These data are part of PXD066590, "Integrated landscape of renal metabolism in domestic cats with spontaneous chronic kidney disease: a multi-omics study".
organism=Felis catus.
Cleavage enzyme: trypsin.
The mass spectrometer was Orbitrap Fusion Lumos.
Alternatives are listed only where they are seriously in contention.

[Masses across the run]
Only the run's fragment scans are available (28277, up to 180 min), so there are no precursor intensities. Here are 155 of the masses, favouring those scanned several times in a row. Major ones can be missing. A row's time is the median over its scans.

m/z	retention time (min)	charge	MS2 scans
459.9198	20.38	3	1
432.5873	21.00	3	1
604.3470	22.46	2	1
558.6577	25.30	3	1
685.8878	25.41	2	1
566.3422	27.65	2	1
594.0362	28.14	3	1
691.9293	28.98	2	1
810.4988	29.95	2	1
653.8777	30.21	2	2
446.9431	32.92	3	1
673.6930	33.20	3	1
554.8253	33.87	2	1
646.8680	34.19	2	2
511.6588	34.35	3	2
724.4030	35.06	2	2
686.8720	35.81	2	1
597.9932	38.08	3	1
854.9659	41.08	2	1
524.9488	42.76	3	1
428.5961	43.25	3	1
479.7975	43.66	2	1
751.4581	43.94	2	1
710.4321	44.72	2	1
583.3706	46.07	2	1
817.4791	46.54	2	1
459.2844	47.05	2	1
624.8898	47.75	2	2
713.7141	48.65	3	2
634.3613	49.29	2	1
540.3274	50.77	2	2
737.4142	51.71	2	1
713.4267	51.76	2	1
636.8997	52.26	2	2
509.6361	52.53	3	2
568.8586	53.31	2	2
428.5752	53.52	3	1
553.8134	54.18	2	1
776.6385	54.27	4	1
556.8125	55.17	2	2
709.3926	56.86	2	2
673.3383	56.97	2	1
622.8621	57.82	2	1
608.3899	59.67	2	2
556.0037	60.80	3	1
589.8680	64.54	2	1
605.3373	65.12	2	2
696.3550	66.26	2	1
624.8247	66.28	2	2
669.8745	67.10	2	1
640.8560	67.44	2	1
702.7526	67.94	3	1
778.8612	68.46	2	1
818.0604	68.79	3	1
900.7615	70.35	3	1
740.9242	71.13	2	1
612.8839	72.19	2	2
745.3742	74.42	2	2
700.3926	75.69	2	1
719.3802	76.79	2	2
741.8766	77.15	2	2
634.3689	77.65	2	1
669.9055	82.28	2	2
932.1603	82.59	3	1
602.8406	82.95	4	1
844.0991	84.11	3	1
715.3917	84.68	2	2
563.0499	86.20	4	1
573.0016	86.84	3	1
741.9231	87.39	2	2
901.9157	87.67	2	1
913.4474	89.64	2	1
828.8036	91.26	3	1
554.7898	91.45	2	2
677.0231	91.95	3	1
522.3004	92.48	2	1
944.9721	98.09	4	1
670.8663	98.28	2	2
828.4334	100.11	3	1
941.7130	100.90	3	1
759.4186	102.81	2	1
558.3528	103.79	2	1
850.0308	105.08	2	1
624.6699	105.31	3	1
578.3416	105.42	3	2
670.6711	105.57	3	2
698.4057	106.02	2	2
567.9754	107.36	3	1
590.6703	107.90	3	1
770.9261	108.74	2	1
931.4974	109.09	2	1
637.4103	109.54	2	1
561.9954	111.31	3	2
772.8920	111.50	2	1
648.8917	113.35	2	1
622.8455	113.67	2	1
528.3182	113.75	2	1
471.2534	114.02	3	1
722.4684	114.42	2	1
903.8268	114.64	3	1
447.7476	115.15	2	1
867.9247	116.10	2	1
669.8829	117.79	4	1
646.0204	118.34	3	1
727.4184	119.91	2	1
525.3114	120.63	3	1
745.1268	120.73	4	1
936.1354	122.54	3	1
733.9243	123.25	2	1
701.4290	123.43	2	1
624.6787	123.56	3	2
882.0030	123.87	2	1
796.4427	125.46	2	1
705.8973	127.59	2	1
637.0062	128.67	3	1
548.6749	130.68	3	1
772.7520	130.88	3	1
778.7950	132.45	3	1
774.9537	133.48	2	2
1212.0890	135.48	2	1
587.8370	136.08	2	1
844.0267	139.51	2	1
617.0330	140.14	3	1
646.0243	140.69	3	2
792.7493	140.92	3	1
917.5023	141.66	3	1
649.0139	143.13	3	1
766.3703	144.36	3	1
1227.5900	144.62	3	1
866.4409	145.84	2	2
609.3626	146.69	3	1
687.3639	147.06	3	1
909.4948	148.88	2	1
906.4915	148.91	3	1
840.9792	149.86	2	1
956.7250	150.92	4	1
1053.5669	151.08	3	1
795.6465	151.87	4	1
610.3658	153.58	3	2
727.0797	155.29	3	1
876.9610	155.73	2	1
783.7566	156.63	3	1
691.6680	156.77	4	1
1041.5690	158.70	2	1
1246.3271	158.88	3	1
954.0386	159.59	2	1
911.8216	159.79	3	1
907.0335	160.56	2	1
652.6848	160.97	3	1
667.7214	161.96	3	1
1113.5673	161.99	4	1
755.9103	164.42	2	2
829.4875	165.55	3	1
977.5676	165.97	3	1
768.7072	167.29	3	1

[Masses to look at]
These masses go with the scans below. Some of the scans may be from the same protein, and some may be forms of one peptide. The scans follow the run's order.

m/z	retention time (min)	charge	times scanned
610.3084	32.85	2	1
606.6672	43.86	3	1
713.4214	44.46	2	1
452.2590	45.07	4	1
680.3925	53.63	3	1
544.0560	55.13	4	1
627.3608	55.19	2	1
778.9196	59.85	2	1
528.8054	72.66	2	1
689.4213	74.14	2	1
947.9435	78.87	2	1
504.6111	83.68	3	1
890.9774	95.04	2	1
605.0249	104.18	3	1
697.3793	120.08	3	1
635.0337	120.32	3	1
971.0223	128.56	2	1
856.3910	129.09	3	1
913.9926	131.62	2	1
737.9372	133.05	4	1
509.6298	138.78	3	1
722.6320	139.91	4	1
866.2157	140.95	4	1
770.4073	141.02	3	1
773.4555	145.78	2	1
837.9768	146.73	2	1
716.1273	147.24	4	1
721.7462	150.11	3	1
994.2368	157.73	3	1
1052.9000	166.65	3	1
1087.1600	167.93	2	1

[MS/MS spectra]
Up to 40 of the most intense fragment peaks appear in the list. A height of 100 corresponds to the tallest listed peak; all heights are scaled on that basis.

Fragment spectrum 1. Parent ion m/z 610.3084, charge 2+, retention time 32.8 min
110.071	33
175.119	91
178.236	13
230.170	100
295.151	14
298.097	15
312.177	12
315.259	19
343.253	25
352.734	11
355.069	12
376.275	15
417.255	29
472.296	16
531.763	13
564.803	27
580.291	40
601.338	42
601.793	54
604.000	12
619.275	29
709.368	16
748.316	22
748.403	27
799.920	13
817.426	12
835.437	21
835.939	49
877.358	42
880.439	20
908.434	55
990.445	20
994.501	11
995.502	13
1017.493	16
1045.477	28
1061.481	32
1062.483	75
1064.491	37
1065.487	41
Sequence: (+229.16)-IEEFC(+57.02)HR (prob. 0.99)
Protein: Protein disulfide-isomerase (P4HB, A0ABI7YP54)
Peak labels: 110.07 -> imm(H), 175.12 -> y1, 230.17 -> cleaved tag, 295.15 -> y2-NH3, 298.10 -> int. C(+57.02)H, 312.18 -> y2, 315.26 -> a1, 343.25 -> b1, 472.30 -> b2, 601.34 -> b3, 601.79 -> parent-NH3 2+, 619.28 -> y4, 748.32 -> y5, 748.40 -> b4, 877.36 -> y6, 880.44 -> a5, 908.43 -> b5

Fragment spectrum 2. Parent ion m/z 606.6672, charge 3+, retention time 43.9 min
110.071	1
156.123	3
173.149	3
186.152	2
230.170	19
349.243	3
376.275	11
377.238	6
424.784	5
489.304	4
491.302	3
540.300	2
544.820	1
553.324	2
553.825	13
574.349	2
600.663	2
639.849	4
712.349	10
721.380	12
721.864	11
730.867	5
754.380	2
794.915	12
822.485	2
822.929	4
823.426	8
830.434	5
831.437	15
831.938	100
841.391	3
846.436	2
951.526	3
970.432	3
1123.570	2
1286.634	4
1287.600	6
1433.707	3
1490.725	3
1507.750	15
Sequence: (+229.16)-FYGDQ(+0.98)EK(+229.16)DK(+229.16) (prob. 0.99)
Protein: Calreticulin (CALR, A0ABI8ARZ6)
Peak labels: 230.17 -> cleaved tag, 349.24 -> a1, 376.28 -> y1, 377.24 -> b1, 424.78 -> y3 2+, 489.30 -> y4 2+, 491.30 -> y2, 540.30 -> b2, 544.82 -> y5-H2O 2+, 553.83 -> y5 2+, 600.66 -> parent-H2O 3+, 639.85 -> y7 2+, 712.35 -> b4, 721.38 -> y8 2+, 721.86 -> b8 2+, 841.39 -> b5, 970.43 -> b6

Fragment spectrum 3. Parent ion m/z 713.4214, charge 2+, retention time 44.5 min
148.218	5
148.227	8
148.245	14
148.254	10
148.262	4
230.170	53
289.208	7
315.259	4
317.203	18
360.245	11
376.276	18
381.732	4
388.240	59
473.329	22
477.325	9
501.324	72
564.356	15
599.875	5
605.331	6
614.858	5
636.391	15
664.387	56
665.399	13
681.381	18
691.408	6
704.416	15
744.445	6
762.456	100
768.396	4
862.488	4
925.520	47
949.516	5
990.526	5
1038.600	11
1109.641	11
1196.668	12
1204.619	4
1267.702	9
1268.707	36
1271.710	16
Sequence: (+229.16)-SAIYPTSTK(+229.16) (prob. 0.99)
Protein: peptide-methionine (S)-S-oxide reductase (MSRA, A0ABI7ZFZ3)
Peak labels: 230.17 -> cleaved tag, 289.21 -> a1, 317.20 -> b1, 360.25 -> a2, 376.28 -> y1, 381.73 -> y5 2+, 388.24 -> b2, 473.33 -> a3, 477.33 -> y2, 501.32 -> b3, 564.36 -> y3, 636.39 -> a4, 664.39 -> b4, 665.40 -> y4, 704.42 -> parent-H2O 2+, 744.45 -> y5-H2O, 762.46 -> y5, 862.49 -> b6, 925.52 -> y6, 949.52 -> b7, 1038.60 -> y7, 1109.64 -> y8

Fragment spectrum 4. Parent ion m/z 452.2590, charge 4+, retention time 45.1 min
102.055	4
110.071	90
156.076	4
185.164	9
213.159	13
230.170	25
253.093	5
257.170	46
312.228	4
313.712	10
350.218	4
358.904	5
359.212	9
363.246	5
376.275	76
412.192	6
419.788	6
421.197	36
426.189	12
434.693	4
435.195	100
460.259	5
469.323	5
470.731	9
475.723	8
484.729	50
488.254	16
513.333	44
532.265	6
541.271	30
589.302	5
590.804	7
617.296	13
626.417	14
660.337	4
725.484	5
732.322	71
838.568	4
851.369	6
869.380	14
Sequence: (+229.16)-EEEDHVLVLHK(+229.16) (prob. 0.99)
Protein: Protein disulfide-isomerase (P4HB, A0ABI7YP54)
Peak labels: 102.06 -> imm(E), 110.07 -> imm(H), 185.16 -> int. VL-CO, 213.16 -> int. VL, 230.17 -> cleaved tag, 253.09 -> int. DH, 257.17 -> y2 2+, 312.23 -> int. VLV, 313.71 -> y3 2+, 350.22 -> int. HVL, 358.90 -> y7 3+, 359.21 -> b1, 363.25 -> y4 2+, 376.28 -> y1, 419.79 -> y5 2+, 426.19 -> b5-H2O 2+, 435.20 -> b5 2+, 460.26 -> a2, 469.32 -> y6 2+, 475.72 -> b6-H2O 2+, 484.73 -> b6 2+, 488.25 -> b2, 513.33 -> y2, 532.27 -> b7-H2O 2+, 541.27 -> b7 2+, 589.30 -> a3, 590.80 -> b8 2+, 617.30 -> b3, 626.42 -> y3, 725.48 -> y4, 732.32 -> b4, 838.57 -> y5, 851.37 -> b5-H2O, 869.38 -> b5

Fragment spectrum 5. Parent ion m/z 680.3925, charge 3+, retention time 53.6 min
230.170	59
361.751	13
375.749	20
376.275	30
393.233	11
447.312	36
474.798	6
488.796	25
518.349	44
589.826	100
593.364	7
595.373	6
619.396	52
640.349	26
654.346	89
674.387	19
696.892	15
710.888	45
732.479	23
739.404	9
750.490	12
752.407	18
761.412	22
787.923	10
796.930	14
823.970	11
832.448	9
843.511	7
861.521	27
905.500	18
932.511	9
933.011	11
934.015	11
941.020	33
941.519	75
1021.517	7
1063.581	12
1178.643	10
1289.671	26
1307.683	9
Sequence: (+229.16)-YK(+229.16)PESDELTAAK(+229.16) (prob. 0.99)
Protein: Protein disulfide-isomerase (P4HB, A0ABI7YP54)
Peak labels: 230.17 -> cleaved tag, 375.75 -> b2 2+, 376.28 -> y1, 393.23 -> b1, 447.31 -> y2, 488.80 -> b4 2+, 518.35 -> y3, 589.83 -> b6 2+, 619.40 -> y4, 654.35 -> b7 2+, 674.39 -> parent-H2O 3+, 710.89 -> b8 2+, 732.48 -> y5, 750.49 -> b2, 752.41 -> b9-H2O 2+, 761.41 -> b9 2+, 787.92 -> b10-H2O 2+, 796.93 -> b10 2+, 823.97 -> y11 2+, 832.45 -> b11 2+, 843.51 -> y6-H2O, 861.52 -> y6, 1063.58 -> y8, 1178.64 -> b6, 1289.67 -> y10, 1307.68 -> b7

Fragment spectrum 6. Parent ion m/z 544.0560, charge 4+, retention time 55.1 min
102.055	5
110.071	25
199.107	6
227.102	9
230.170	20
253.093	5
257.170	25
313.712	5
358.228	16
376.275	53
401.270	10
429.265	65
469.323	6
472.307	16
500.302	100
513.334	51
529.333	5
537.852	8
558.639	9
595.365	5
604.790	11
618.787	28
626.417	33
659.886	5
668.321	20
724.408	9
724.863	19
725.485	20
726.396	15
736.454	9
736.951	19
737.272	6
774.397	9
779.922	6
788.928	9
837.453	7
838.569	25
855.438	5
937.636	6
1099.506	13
Against scan 4, this peptide measures about 367.19 Da heavier. Recurring here: scan 4's y1, y2, y2 2+, y3, y3 2+, y4, y5 and y6 2+. Shifted by that mass, divided by the ion's charge: that scan's b1 to 726.40 (b6 here), b2 to 855.44 (b7 here), b4 to 1099.51 (b9 here), b5 2+ to 618.79 (b10 2+ here), b6 2+ to 668.32 (b11 2+ here).
Sequence: (+229.16)-GAAAPEEEDHVLVLHK(+229.16) (prob. 0.99)
Protein: Protein disulfide-isomerase (P4HB, A0ABI7YP54)
Peak labels: 102.06 -> imm(E), 110.07 -> imm(H), 199.11 -> int. PE-CO, 227.10 -> int. PE, 230.17 -> cleaved tag, 253.09 -> int. DH, 257.17 -> y2 2+, 313.71 -> y3 2+, 358.23 -> b2, 376.28 -> y1, 401.27 -> a3, 429.27 -> b3, 469.32 -> y6 2+, 472.31 -> a4, 500.30 -> b4, 513.33 -> y2, 529.33 -> y7-NH3 2+, 537.85 -> y7 2+, 558.64 -> y12 3+, 595.37 -> y8 2+, 618.79 -> b10 2+, 626.42 -> y3, 659.89 -> y9 2+, 668.32 -> b11 2+, 724.41 -> y10 2+, 724.86 -> b12 2+, 725.49 -> y4, 726.40 -> b6, 737.27 -> int. PEEEDH, 774.40 -> b13 2+, 779.92 -> y11-H2O 2+, 788.93 -> y11 2+, 837.45 -> y12 2+, 838.57 -> y5, 855.44 -> b7, 937.64 -> y6, 1099.51 -> b9

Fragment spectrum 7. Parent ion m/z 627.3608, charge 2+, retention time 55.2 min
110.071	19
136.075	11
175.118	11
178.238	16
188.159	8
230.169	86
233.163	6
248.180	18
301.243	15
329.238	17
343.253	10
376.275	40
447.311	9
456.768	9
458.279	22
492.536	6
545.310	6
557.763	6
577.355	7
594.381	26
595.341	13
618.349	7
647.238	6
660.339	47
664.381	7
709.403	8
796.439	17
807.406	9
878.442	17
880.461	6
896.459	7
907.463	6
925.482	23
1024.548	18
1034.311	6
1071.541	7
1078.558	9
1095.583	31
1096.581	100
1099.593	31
Sequence: (+229.16)-VESDFAK(+229.16) (prob. 0.99)
Protein: Protein disulfide-isomerase (P4HB, A0ABI7YP54)
Peak labels: 230.17 -> cleaved tag, 301.24 -> a1, 329.24 -> b1, 376.28 -> y1, 447.31 -> y2, 458.28 -> b2, 545.31 -> b3, 577.36 -> y3-NH3, 594.38 -> y3, 618.35 -> parent-H2O 2+, 660.34 -> b4, 709.40 -> y4, 796.44 -> y5, 807.41 -> b5, 878.44 -> b6, 907.46 -> y6-H2O, 925.48 -> y6

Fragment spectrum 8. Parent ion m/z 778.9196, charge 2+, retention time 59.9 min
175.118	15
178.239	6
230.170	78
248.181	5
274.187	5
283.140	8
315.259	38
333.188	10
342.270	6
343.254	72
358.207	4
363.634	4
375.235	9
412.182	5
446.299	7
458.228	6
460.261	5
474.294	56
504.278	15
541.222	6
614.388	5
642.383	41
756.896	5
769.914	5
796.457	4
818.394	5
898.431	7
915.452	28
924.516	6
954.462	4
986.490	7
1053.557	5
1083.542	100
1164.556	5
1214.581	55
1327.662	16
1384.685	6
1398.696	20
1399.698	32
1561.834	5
Sequence: unknown

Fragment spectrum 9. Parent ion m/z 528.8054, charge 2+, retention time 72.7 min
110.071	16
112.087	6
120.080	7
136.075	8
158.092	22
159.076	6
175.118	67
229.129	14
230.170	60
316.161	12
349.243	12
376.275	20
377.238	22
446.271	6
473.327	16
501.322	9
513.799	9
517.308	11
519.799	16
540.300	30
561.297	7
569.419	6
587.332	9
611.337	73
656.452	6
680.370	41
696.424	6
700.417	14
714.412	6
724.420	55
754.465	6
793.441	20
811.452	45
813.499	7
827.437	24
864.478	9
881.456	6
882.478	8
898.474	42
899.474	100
Sequence: (+229.16)-FYALSAR (prob. 0.98)
Protein: Calreticulin (CALR, A0ABI8ARZ6)
Peak labels: 112.09 -> imm(R-NH3), 120.08 -> imm(F), 136.08 -> imm(Y), 158.09 -> y1-NH3, 159.08 -> int. SA, 175.12 -> y1, 229.13 -> y2-NH3, 230.17 -> cleaved tag, 316.16 -> y3-NH3, 349.24 -> a1, 377.24 -> b1, 446.27 -> y4, 517.31 -> y5, 519.80 -> parent-H2O 2+, 540.30 -> b2, 611.34 -> b3, 680.37 -> y6, 696.42 -> a4, 724.42 -> b4, 793.44 -> b5-H2O, 811.45 -> b5, 864.48 -> b6-H2O

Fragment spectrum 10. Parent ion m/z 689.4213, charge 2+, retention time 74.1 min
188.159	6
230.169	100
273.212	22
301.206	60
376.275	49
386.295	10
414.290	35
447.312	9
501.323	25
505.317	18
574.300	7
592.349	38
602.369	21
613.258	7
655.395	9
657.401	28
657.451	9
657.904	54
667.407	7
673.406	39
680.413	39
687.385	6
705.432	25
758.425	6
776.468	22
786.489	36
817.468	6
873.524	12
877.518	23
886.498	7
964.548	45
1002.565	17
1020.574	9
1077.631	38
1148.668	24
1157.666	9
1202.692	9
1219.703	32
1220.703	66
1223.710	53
Sequence: (+229.16)-ALSTALSEK(+229.16) (prob. 0.99)
Protein: Lamin A/C (LMNA, A0ABI7X8J7)
Peak labels: 230.17 -> cleaved tag, 273.21 -> a1, 301.21 -> b1, 376.28 -> y1, 386.30 -> a2, 414.29 -> b2, 501.32 -> b3, 505.32 -> y2, 592.35 -> y3, 602.37 -> b4, 655.40 -> b5-H2O, 673.41 -> b5, 680.41 -> parent-H2O 2+, 705.43 -> y4, 776.47 -> y5, 786.49 -> b6, 873.52 -> b7, 877.52 -> y6, 964.55 -> y7, 1002.57 -> b8, 1077.63 -> y8

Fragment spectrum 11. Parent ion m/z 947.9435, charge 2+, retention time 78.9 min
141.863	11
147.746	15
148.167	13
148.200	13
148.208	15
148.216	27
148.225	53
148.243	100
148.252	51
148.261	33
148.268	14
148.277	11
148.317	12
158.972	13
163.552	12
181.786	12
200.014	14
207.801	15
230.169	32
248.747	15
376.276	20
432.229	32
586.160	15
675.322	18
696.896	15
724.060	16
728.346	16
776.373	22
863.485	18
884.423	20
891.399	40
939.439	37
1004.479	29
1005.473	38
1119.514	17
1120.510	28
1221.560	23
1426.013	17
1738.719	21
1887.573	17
Sequence: (+229.16)-SDGTWDVETPQGSMR (prob. 0.90)
Protein: Dimethylglycine dehydrogenase (DMGDH, A0ABI7YBQ1)
Peak labels: 230.17 -> cleaved tag, 432.23 -> b2, 675.32 -> y6, 776.37 -> b5, 891.40 -> b6, 939.44 -> parent-NH3 2+, 1004.48 -> y9, 1119.51 -> b8

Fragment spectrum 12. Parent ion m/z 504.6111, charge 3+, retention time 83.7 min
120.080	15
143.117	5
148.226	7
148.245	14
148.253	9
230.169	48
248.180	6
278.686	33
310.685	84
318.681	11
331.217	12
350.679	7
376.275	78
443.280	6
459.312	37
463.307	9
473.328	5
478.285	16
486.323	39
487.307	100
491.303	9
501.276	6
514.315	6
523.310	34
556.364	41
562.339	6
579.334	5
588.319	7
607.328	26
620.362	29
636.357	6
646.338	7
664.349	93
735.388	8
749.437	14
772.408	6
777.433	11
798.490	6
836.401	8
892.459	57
Sequence: (+229.16)-TFEGIDPM(+15.99)K(+229.16) (prob. 0.99)
Protein: Rab GDP dissociation inhibitor (GDI2, A0ABI7Y7N5)
Peak labels: 120.08 -> imm(F), 230.17 -> cleaved tag, 278.69 -> y3-CH4SO 2+, 310.69 -> y3 2+, 331.22 -> b1, 376.28 -> y1, 459.31 -> y2-CH4SO, 478.29 -> b2, 523.31 -> y2, 556.36 -> y3-CH4SO, 579.33 -> a3, 607.33 -> b3, 620.36 -> y3, 636.36 -> a4, 646.34 -> b4-H2O, 664.35 -> b4, 735.39 -> y4, 749.44 -> a5, 777.43 -> b5, 892.46 -> b6

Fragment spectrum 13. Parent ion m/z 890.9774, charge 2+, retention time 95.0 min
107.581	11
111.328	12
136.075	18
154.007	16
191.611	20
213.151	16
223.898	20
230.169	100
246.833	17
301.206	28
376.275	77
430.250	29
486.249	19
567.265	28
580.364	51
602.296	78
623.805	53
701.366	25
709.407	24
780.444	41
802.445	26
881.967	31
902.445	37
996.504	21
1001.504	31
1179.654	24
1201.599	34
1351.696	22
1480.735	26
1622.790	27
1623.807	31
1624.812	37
Sequence: (+229.16)-AEGDVSNVAEGFK(+229.16) (prob. 0.99)
Protein: Ataxin-10 (ATXN10, A0ABI7Y334)
Peak labels: 230.17 -> cleaved tag, 301.21 -> b1, 376.28 -> y1, 430.25 -> b2, 580.36 -> y3, 602.30 -> b4, 701.37 -> b5, 709.41 -> y4, 780.44 -> y5, 881.97 -> parent-H2O 2+, 902.45 -> b7, 1001.50 -> b8, 1179.65 -> y9, 1201.60 -> b10, 1351.70 -> y11, 1480.74 -> y12

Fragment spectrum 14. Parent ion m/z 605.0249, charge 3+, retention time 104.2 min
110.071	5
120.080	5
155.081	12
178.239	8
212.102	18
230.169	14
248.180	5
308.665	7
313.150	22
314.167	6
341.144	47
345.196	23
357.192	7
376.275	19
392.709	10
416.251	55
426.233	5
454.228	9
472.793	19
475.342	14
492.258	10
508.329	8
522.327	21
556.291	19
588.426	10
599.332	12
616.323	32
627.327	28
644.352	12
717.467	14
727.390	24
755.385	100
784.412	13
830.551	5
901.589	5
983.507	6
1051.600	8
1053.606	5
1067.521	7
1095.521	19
Sequence: (+229.16)-ASNNPAQAIEIVK(+229.16) (prob. 0.99)
Protein: Small ribosomal subunit protein mS39 (PTCD3, A0ABI7VZY3)
Peak labels: 230.17 -> cleaved tag, 376.28 -> y1, 475.34 -> y2, 588.43 -> y3, 616.32 -> b4, 717.47 -> y4, 784.41 -> b6, 830.55 -> y5, 901.59 -> y6, 983.51 -> b8

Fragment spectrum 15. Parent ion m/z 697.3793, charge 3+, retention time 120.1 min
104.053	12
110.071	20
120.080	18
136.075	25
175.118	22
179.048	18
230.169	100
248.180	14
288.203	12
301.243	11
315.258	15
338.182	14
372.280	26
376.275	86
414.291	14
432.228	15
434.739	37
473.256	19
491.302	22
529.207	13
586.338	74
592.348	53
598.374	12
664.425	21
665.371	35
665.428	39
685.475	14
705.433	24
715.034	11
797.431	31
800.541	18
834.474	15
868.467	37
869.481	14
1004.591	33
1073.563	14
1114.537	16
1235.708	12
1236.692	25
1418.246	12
Sequence: none found

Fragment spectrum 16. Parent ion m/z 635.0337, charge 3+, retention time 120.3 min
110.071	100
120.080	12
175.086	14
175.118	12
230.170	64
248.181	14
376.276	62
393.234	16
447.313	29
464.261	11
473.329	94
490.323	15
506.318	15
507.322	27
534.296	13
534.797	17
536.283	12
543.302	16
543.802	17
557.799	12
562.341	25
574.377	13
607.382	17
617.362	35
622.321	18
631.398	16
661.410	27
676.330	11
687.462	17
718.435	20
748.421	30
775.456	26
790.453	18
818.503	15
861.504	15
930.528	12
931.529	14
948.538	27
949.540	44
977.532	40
Sequence: (+229.16)-VGFTNISHMLTPK(+229.16) (prob. 0.99)
Protein: Dimethylglycine dehydrogenase (DMGDH, A0ABI7YBQ1)
Peak labels: 110.07 -> imm(H), 120.08 -> imm(F), 230.17 -> cleaved tag, 376.28 -> y1, 473.33 -> y2, 534.30 -> b8-H2O 2+, 543.30 -> b8 2+, 543.80 -> b8 2+ iso1, 574.38 -> y3, 687.46 -> y4, 748.42 -> b5, 818.50 -> y5, 861.50 -> b6, 930.53 -> b7-H2O, 948.54 -> b7

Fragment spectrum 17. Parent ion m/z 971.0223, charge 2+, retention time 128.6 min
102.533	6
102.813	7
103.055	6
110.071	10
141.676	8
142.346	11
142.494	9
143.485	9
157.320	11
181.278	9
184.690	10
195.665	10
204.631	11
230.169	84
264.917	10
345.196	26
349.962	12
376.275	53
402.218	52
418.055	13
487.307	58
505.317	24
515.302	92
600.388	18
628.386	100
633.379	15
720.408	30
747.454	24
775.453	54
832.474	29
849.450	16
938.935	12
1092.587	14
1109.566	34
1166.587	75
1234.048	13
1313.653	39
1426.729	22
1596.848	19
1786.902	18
Sequence: (+229.16)-DGLLFGPYESQEK(+229.16) (prob. 0.99)
Protein: Dimethylglycine dehydrogenase (DMGDH, A0ABI7YBQ1)
Peak labels: 230.17 -> cleaved tag, 345.20 -> b1, 376.28 -> y1, 402.22 -> b2, 487.31 -> a3, 505.32 -> y2, 515.30 -> b3, 600.39 -> a4, 628.39 -> b4, 633.38 -> y3, 720.41 -> y4, 747.45 -> a5, 775.45 -> b5, 832.47 -> b6, 849.45 -> y5, 1092.59 -> b8, 1109.57 -> y7, 1166.59 -> y8, 1313.65 -> y9, 1426.73 -> y10, 1596.85 -> y12

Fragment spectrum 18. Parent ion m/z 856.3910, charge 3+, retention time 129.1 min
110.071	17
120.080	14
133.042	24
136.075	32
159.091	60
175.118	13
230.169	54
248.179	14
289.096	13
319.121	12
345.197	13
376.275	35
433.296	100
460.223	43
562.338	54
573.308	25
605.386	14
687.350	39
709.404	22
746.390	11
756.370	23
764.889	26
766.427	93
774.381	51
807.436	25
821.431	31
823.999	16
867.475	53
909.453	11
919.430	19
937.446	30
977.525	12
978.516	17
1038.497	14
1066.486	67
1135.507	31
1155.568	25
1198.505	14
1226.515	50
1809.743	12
Sequence: (+229.16)-DDINSYEC(+57.02)WC(+57.02)QTGFEGK(+229.16) (prob. 0.99)
Protein: Coagulation factor IX (F9, Q6SA95)
Peak labels: 120.08 -> imm(F), 133.04 -> imm(C(cam)), 136.08 -> imm(Y), 159.09 -> imm(W), 230.17 -> cleaved tag, 289.10 -> int. C(+57.02)Q, 345.20 -> b1, 376.28 -> y1, 433.30 -> y2, 460.22 -> b2, 562.34 -> y3, 573.31 -> b3, 687.35 -> b4, 709.40 -> y4, 746.39 -> a5, 756.37 -> b5-H2O, 766.43 -> y5, 774.38 -> b5, 867.48 -> y6, 909.45 -> a6, 919.43 -> b6-H2O, 937.45 -> b6, 977.53 -> y7-H2O, 978.52 -> y7-NH3, 1038.50 -> a7, 1066.49 -> b7, 1155.57 -> y8, 1226.52 -> b8

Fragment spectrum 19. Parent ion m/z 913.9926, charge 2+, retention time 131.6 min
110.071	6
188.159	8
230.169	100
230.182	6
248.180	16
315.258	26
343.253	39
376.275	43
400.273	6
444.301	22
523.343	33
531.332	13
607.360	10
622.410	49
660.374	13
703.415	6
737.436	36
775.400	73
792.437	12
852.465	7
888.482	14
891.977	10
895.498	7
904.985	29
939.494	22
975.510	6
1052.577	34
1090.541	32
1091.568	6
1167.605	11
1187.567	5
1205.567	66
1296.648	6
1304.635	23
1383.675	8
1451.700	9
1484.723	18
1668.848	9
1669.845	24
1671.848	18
Sequence: (+229.16)-LTSEDLSDDVFK(+229.16) (prob. 0.99)
Protein: Dimethylglycine dehydrogenase (DMGDH, A0ABI7YBQ1)
Peak labels: 230.17 -> cleaved tag, 315.26 -> a1, 343.25 -> b1, 376.28 -> y1, 444.30 -> b2, 523.34 -> y2, 531.33 -> b3, 622.41 -> y3, 660.37 -> b4, 737.44 -> y4, 775.40 -> b5, 852.47 -> y5, 888.48 -> b6, 904.99 -> parent-H2O 2+, 939.49 -> y6, 975.51 -> b7, 1052.58 -> y7, 1090.54 -> b8, 1167.61 -> y8, 1187.57 -> b9-H2O, 1205.57 -> b9, 1296.65 -> y9, 1304.64 -> b10, 1383.68 -> y10, 1451.70 -> b11, 1484.72 -> y11

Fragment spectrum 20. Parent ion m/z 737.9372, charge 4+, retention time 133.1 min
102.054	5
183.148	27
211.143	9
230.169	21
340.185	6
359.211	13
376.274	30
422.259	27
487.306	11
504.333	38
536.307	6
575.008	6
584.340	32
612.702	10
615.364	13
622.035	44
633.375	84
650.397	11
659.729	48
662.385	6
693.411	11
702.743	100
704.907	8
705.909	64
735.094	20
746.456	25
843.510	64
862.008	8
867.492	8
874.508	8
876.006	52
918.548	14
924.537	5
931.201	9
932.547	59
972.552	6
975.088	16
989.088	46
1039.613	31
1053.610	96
Sequence: (+229.16)-EPEK(+229.16)EIRPALELLEPIEQK(+229.16) (prob. 0.99)
Protein: Rab GDP dissociation inhibitor (GDI2, A0ABI7Y7N5)
Peak labels: 102.05 -> imm(E), 183.15 -> int. PI-CO, 211.14 -> int. PI, 230.17 -> cleaved tag, 340.19 -> int. LEP, 359.21 -> b1, 376.27 -> y1, 422.26 -> y5 2+, 487.31 -> y2-NH3, 504.33 -> y2, 536.31 -> b5 2+, 584.34 -> b11 3+, 615.36 -> y3-H2O, 622.04 -> b12 3+, 633.38 -> y3, 659.73 -> b13 3+, 662.39 -> b7-NH3 2+, 702.74 -> b14 3+, 735.09 -> b15 3+, 746.46 -> y4, 843.51 -> y5, 867.49 -> b11-NH3 2+, 874.51 -> y13-NH3 2+, 876.01 -> b11 2+, 932.55 -> b12 2+, 972.55 -> y6, 989.09 -> b13 2+, 1053.61 -> b14 2+

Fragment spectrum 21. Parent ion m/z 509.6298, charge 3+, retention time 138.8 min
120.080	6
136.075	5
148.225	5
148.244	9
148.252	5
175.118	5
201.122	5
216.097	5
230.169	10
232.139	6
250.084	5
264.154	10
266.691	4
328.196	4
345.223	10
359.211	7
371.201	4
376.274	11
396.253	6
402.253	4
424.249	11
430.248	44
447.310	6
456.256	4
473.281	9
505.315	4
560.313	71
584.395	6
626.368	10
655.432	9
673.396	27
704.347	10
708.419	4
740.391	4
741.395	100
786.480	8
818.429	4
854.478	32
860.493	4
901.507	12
Sequence: (+229.16)-EAPVDLLSQIGR (prob. 0.99)
Protein: Transmembrane protein 109 (TMEM109, A0ABI8ANI3)
Peak labels: 175.12 -> y1, 201.12 -> int. LS, 216.10 -> int. SQ, 230.17 -> cleaved tag, 232.14 -> y2, 328.20 -> y3-NH3, 345.22 -> y3, 359.21 -> b1, 402.25 -> a2, 430.25 -> b2, 456.26 -> y4-NH3, 473.28 -> y4, 560.31 -> y5, 626.37 -> b4, 673.40 -> y6, 741.40 -> b5, 786.48 -> y7, 854.48 -> b6, 901.51 -> y8

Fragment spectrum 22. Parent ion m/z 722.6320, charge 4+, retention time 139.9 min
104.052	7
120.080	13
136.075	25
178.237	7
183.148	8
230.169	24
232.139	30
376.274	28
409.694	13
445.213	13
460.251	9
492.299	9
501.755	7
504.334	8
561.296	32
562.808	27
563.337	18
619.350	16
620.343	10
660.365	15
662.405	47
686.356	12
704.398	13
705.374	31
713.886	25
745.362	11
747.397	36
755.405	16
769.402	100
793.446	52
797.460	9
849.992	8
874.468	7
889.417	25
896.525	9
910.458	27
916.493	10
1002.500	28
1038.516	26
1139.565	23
Sequence: unassigned

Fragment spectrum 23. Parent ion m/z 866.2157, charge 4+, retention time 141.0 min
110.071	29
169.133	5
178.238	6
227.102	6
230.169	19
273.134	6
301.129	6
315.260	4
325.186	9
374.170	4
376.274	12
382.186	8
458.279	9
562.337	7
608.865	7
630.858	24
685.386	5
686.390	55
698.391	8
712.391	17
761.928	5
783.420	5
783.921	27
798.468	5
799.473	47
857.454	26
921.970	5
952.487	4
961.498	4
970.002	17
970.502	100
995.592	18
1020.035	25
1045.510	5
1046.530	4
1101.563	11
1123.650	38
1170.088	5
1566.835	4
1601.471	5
Sequence: (+229.16)-LDLDIPVQHYVPEFPEK(+229.16)EYEGEK(+229.16) (prob. 0.99)
Protein: Beta-lactamase-related domain-containing protein (LACTB, A0ABI7YUG0)
Peak labels: 110.07 -> imm(H), 227.10 -> int. PE, 230.17 -> cleaved tag, 273.13 -> int. HY-CO, 301.13 -> int. HY, 315.26 -> a1, 325.19 -> int. PVQ, 374.17 -> int. PEF, 376.27 -> y1, 458.28 -> b2, 562.34 -> y3, 630.86 -> b9 2+, 686.39 -> b4, 712.39 -> b10 2+, 761.93 -> b11 2+, 783.92 -> y9 2+, 799.47 -> b5, 857.45 -> y10 2+, 921.97 -> y11 2+, 961.50 -> y12-H2O 2+, 970.50 -> y12 2+, 995.59 -> b7, 1020.04 -> y13 2+, 1101.56 -> y14 2+, 1123.65 -> b8, 1170.09 -> y15 2+, 1566.84 -> y9

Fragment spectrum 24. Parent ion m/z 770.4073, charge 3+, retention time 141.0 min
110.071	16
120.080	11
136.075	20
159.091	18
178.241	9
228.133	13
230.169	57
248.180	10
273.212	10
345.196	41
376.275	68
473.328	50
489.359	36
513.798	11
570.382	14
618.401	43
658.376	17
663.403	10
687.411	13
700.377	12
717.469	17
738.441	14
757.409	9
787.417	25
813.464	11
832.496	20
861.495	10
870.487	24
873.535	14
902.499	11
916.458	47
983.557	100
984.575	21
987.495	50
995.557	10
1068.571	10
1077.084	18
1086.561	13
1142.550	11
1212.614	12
Sequence: (+229.16)-WIEEEAVNGGYDVEIK(+229.16) (prob. 0.99)
Protein: Dimethylglycine dehydrogenase (DMGDH, A0ABI7YBQ1)
Peak labels: 136.08 -> imm(Y), 159.09 -> imm(W), 230.17 -> cleaved tag, 376.28 -> y1, 489.36 -> y2, 618.40 -> y3, 658.38 -> b3, 717.47 -> y4, 787.42 -> b4, 832.50 -> y5, 916.46 -> b5, 987.50 -> b6, 995.56 -> y6, 1086.56 -> b7
Apparently also in the isolation window: (+229.16)-DPFPALRPEANPLTWK(+229.16)/3 at m/z 770.77, with 663.40 -> y3, 757.41 -> b5, 870.49 -> b6, 873.54 -> y5

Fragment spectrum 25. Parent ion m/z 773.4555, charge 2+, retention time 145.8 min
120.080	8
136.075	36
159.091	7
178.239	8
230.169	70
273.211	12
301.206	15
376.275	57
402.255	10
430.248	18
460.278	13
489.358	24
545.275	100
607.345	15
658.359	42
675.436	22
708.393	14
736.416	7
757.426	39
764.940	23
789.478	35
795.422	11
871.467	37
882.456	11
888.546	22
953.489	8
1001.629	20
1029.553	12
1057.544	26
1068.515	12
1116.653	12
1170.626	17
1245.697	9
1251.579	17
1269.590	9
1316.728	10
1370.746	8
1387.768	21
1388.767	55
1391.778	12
Sequence: (+229.16)-AEDIVNWLK(+229.16) (prob. 0.99)
Protein: Protein disulfide-isomerase (P4HB, A0ABI7YP54)
Peak labels: 159.09 -> imm(W), 230.17 -> cleaved tag, 273.21 -> a1, 301.21 -> b1, 376.28 -> y1, 402.26 -> a2, 430.25 -> b2, 489.36 -> y2, 545.28 -> b3, 658.36 -> b4, 675.44 -> y3, 757.43 -> b5, 764.94 -> parent-NH3 2+, 789.48 -> y4, 871.47 -> b6, 888.55 -> y5, 1001.63 -> y6, 1029.55 -> a7, 1057.54 -> b7, 1116.65 -> y7, 1170.63 -> b8, 1245.70 -> y8

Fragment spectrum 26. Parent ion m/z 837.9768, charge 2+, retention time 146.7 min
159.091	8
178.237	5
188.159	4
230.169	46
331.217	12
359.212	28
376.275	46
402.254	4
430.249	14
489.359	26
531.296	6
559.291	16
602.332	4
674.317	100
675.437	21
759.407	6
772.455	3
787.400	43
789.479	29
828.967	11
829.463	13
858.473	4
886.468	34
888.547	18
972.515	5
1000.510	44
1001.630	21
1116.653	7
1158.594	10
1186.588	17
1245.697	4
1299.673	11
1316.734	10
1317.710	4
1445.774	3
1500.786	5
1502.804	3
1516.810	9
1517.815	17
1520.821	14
Against scan 25, this peptide measures about 129.04 Da heavier. Shared peaks include that scan's y1, y2, y3, y4, y5, y6, y7 and y8. Moved by the same mass: scan 25's b1 to 430.25 (b2 here), b2 to 559.29 (b3 here), b3 to 674.32 (b4 here), b4 to 787.40 (b5 here), b5 to 886.47 (b6 here).
Sequence: (+229.16)-EAEDIVNWLK(+229.16) (prob. 0.99)
Protein: Protein disulfide-isomerase (P4HB, A0ABI7YP54)
Peak labels: 159.09 -> imm(W), 230.17 -> cleaved tag, 331.22 -> a1, 359.21 -> b1, 376.28 -> y1, 402.25 -> a2, 430.25 -> b2, 489.36 -> y2, 531.30 -> a3, 559.29 -> b3, 674.32 -> b4, 675.44 -> y3, 759.41 -> a5, 772.46 -> y4-NH3, 787.40 -> b5, 789.48 -> y4, 828.97 -> parent-H2O 2+, 829.46 -> parent-NH3 2+, 858.47 -> a6, 886.47 -> b6, 888.55 -> y5, 972.52 -> a7, 1000.51 -> b7, 1001.63 -> y6, 1116.65 -> y7, 1158.59 -> a8, 1186.59 -> b8, 1245.70 -> y8, 1299.67 -> b9, 1316.73 -> y9

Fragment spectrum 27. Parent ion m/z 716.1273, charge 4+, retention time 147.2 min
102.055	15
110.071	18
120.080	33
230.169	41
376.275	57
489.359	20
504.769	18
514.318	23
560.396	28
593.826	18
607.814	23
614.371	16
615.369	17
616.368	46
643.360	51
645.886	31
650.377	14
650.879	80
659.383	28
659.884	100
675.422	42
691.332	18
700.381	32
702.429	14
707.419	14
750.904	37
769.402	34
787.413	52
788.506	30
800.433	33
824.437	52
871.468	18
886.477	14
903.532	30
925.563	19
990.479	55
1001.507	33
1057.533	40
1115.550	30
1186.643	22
Sequence: (+229.16)-VNAEGSVDNVFSQVC(+57.02)THLDALK(+229.16) (prob. 0.99)
Protein: Adenylate kinase isoenzyme 1 (AK1, A0ABI8ALV9)
Peak labels: 102.06 -> imm(E), 110.07 -> imm(H), 120.08 -> imm(F), 230.17 -> cleaved tag, 376.28 -> y1, 489.36 -> y2, 514.32 -> b3, 560.40 -> y3, 593.83 -> y8 2+, 615.37 -> a4, 643.36 -> b4, 675.42 -> y4, 700.38 -> b5, 750.90 -> y11 2+, 769.40 -> b6-H2O, 787.41 -> b6, 788.51 -> y5, 824.44 -> y12 2+, 886.48 -> b7, 925.56 -> y6, 1001.51 -> b8, 1115.55 -> b9, 1186.64 -> y8

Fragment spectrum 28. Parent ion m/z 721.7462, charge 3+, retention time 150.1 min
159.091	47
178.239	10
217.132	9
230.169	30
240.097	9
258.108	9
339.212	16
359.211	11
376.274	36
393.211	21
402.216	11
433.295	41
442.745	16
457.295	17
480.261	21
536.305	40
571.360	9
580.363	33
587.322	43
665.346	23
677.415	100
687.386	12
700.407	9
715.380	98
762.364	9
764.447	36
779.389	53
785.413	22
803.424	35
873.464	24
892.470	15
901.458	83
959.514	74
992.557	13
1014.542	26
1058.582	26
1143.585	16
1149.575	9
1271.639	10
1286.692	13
Sequence: (+229.16)-QVMQSVGVIDLSPFGK(+229.16) (prob. 0.99)
Protein: Dimethylglycine dehydrogenase (DMGDH, A0ABI7YBQ1)
Peak labels: 230.17 -> cleaved tag, 339.21 -> y4 2+, 376.27 -> y1, 433.30 -> y2, 457.30 -> b2, 580.36 -> y3, 677.42 -> y4, 764.45 -> y5, 785.41 -> b5-H2O, 803.42 -> b5, 959.51 -> b7, 992.56 -> y7, 1058.58 -> b8, 1286.69 -> b10

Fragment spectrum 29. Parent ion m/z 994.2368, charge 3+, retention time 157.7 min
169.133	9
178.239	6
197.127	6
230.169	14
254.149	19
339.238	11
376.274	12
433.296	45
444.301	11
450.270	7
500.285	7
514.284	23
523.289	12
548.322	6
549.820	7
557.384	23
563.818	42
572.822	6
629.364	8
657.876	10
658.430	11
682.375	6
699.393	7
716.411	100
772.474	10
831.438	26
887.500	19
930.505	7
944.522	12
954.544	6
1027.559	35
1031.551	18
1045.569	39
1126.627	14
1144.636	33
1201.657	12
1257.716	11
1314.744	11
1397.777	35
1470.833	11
Sequence: (+229.16)-QMLLGGDSILRDSYMQK(+229.16)LPK(+229.16) (prob. 0.85) / (+229.16)-TLITNDGTVLGVGIPVGITVDPANGK(+229.16) as its M+1 isotope (prob. 0.05)
Protein: Secretory carrier-associated membrane protein (SCAMP2, A0ABI8A1D5)
Peak labels for the leading candidate: 376.27 -> y1, 772.47 -> b5, 944.52 -> b7, 1031.55 -> b8, 1126.63 -> b9-H2O, 1144.64 -> b9, 1257.72 -> b10

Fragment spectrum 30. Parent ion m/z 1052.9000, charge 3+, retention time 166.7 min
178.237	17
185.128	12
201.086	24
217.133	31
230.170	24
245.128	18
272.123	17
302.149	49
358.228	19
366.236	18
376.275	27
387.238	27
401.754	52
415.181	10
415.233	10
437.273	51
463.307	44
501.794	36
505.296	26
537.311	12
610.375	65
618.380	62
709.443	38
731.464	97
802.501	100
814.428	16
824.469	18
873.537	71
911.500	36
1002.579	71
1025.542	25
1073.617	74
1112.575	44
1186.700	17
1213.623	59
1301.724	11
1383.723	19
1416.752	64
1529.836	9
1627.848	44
Sequence: (+229.16)-QFLLAAEAIDDIPFGITSNSDVFSK(+229.16) (prob. 0.99)
Protein: Protein disulfide-isomerase (P4HB, A0ABI7YP54)
Peak labels: 185.13 -> int. LA, 201.09 -> int. AE, 217.13 -> int. PF-CO, 230.17 -> cleaved tag, 245.13 -> int. PF, 272.12 -> int. AAE, 302.15 -> int. PFG, 358.23 -> b1, 376.28 -> y1, 415.18 -> int. AIDD, 415.23 -> int. IPFG, 463.31 -> y2, 505.30 -> b2, 610.38 -> y3, 618.38 -> b3, 709.44 -> y4, 731.46 -> b4, 802.50 -> b5, 814.43 -> y13 2+, 824.47 -> y5, 873.54 -> b6, 911.50 -> y6, 1002.58 -> b7, 1025.54 -> y7, 1073.62 -> b8, 1112.58 -> y8, 1186.70 -> b9, 1213.62 -> y9, 1301.72 -> b10, 1383.72 -> y11, 1416.75 -> b11, 1529.84 -> b12, 1627.85 -> y13

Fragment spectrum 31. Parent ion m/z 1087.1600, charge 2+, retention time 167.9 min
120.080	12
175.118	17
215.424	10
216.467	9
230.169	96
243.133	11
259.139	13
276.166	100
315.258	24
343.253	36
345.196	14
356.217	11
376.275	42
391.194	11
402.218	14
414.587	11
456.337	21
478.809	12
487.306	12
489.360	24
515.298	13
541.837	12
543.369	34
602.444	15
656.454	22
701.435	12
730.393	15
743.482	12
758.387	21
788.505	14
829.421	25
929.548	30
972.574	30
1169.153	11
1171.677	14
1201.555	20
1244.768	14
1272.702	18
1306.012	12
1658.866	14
Sequence: (+229.16)-ILSISADIETIGEILK(+229.16) (prob. 0.99)
Protein: Heterogeneous nuclear ribonucleoprotein K (HNRNPK, A0ABI7WK84)
Peak labels: 230.17 -> cleaved tag, 315.26 -> a1, 343.25 -> b1, 356.22 -> int. EIL, 376.28 -> y1, 456.34 -> b2, 489.36 -> y2, 543.37 -> b3, 602.44 -> y3, 656.45 -> b4, 743.48 -> b5, 788.51 -> y5, 929.55 -> b7, 1171.68 -> b9, 1244.77 -> y9, 1272.70 -> b10

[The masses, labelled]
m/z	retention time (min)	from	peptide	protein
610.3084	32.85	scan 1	(+229.16)-IEEFC(+57.02)HR	P4HB
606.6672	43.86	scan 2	(+229.16)-FYGDQ(+0.98)EK(+229.16)DK(+229.16)	CALR
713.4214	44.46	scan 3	(+229.16)-SAIYPTSTK(+229.16)	MSRA
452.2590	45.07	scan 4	(+229.16)-EEEDHVLVLHK(+229.16)	P4HB
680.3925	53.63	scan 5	(+229.16)-YK(+229.16)PESDELTAAK(+229.16)	P4HB
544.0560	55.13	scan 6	(+229.16)-GAAAPEEEDHVLVLHK(+229.16)	P4HB
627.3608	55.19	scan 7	(+229.16)-VESDFAK(+229.16)	P4HB
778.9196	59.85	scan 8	unknown	-
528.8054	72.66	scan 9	(+229.16)-FYALSAR	CALR
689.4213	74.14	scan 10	(+229.16)-ALSTALSEK(+229.16)	LMNA
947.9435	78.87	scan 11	(+229.16)-SDGTWDVETPQGSMR	DMGDH
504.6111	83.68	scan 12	(+229.16)-TFEGIDPM(+15.99)K(+229.16)	GDI2
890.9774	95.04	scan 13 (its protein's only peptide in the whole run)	(+229.16)-AEGDVSNVAEGFK(+229.16)	ATXN10 (rests on one peptide)
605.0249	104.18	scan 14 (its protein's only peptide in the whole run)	(+229.16)-ASNNPAQAIEIVK(+229.16)	PTCD3 (rests on one peptide)
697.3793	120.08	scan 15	unknown	-
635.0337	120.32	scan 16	(+229.16)-VGFTNISHMLTPK(+229.16)	DMGDH
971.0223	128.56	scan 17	(+229.16)-DGLLFGPYESQEK(+229.16)	DMGDH
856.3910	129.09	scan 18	(+229.16)-DDINSYEC(+57.02)WC(+57.02)QTGFEGK(+229.16)	F9
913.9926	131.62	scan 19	(+229.16)-LTSEDLSDDVFK(+229.16)	DMGDH
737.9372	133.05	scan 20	(+229.16)-EPEK(+229.16)EIRPALELLEPIEQK(+229.16)	GDI2
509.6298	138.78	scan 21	(+229.16)-EAPVDLLSQIGR	TMEM109
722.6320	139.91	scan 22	unknown	-
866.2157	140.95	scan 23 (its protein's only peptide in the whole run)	(+229.16)-LDLDIPVQHYVPEFPEK(+229.16)EYEGEK(+229.16)	LACTB (rests on one peptide)
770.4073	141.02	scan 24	(+229.16)-WIEEEAVNGGYDVEIK(+229.16)	DMGDH
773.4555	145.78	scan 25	(+229.16)-AEDIVNWLK(+229.16)	P4HB
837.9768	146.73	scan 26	(+229.16)-EAEDIVNWLK(+229.16)	P4HB
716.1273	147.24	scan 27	(+229.16)-VNAEGSVDNVFSQVC(+57.02)THLDALK(+229.16)	AK1
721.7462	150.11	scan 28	(+229.16)-QVMQSVGVIDLSPFGK(+229.16)	DMGDH
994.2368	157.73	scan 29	(+229.16)-QMLLGGDSILRDSYMQK(+229.16)LPK(+229.16)	SCAMP2
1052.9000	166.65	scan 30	(+229.16)-QFLLAAEAIDDIPFGITSNSDVFSK(+229.16)	P4HB
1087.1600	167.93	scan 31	(+229.16)-ILSISADIETIGEILK(+229.16)	HNRNPK

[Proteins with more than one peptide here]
- Scans 1, 4, 5, 6, 7, 25, 26 and 30: 8 peptides of Protein disulfide-isomerase (P4HB, A0ABI7YP54). These scans cover residues 18-33, 123-132, 166-197 and 329-347 of its 510 residues.
- Scans 2 and 9: 2 peptides of Calreticulin (CALR, A0ABI8ARZ6). These scans cover residues 56-64 and 74-80 of its 417 residues.
- Scans 11, 16, 17, 19, 24 and 28: 6 peptides of Dimethylglycine dehydrogenase (DMGDH, A0ABI7YBQ1). These scans cover residues 224-238, 303-315, 522-537, 560-572, 604-619 and 642-653 of its 864 residues.
- Scans 12 and 20: 2 peptides of Rab GDP dissociation inhibitor (GDI2, A0ABI7Y7N5). These scans cover residues 157-165 and 361-379 of its 445 residues.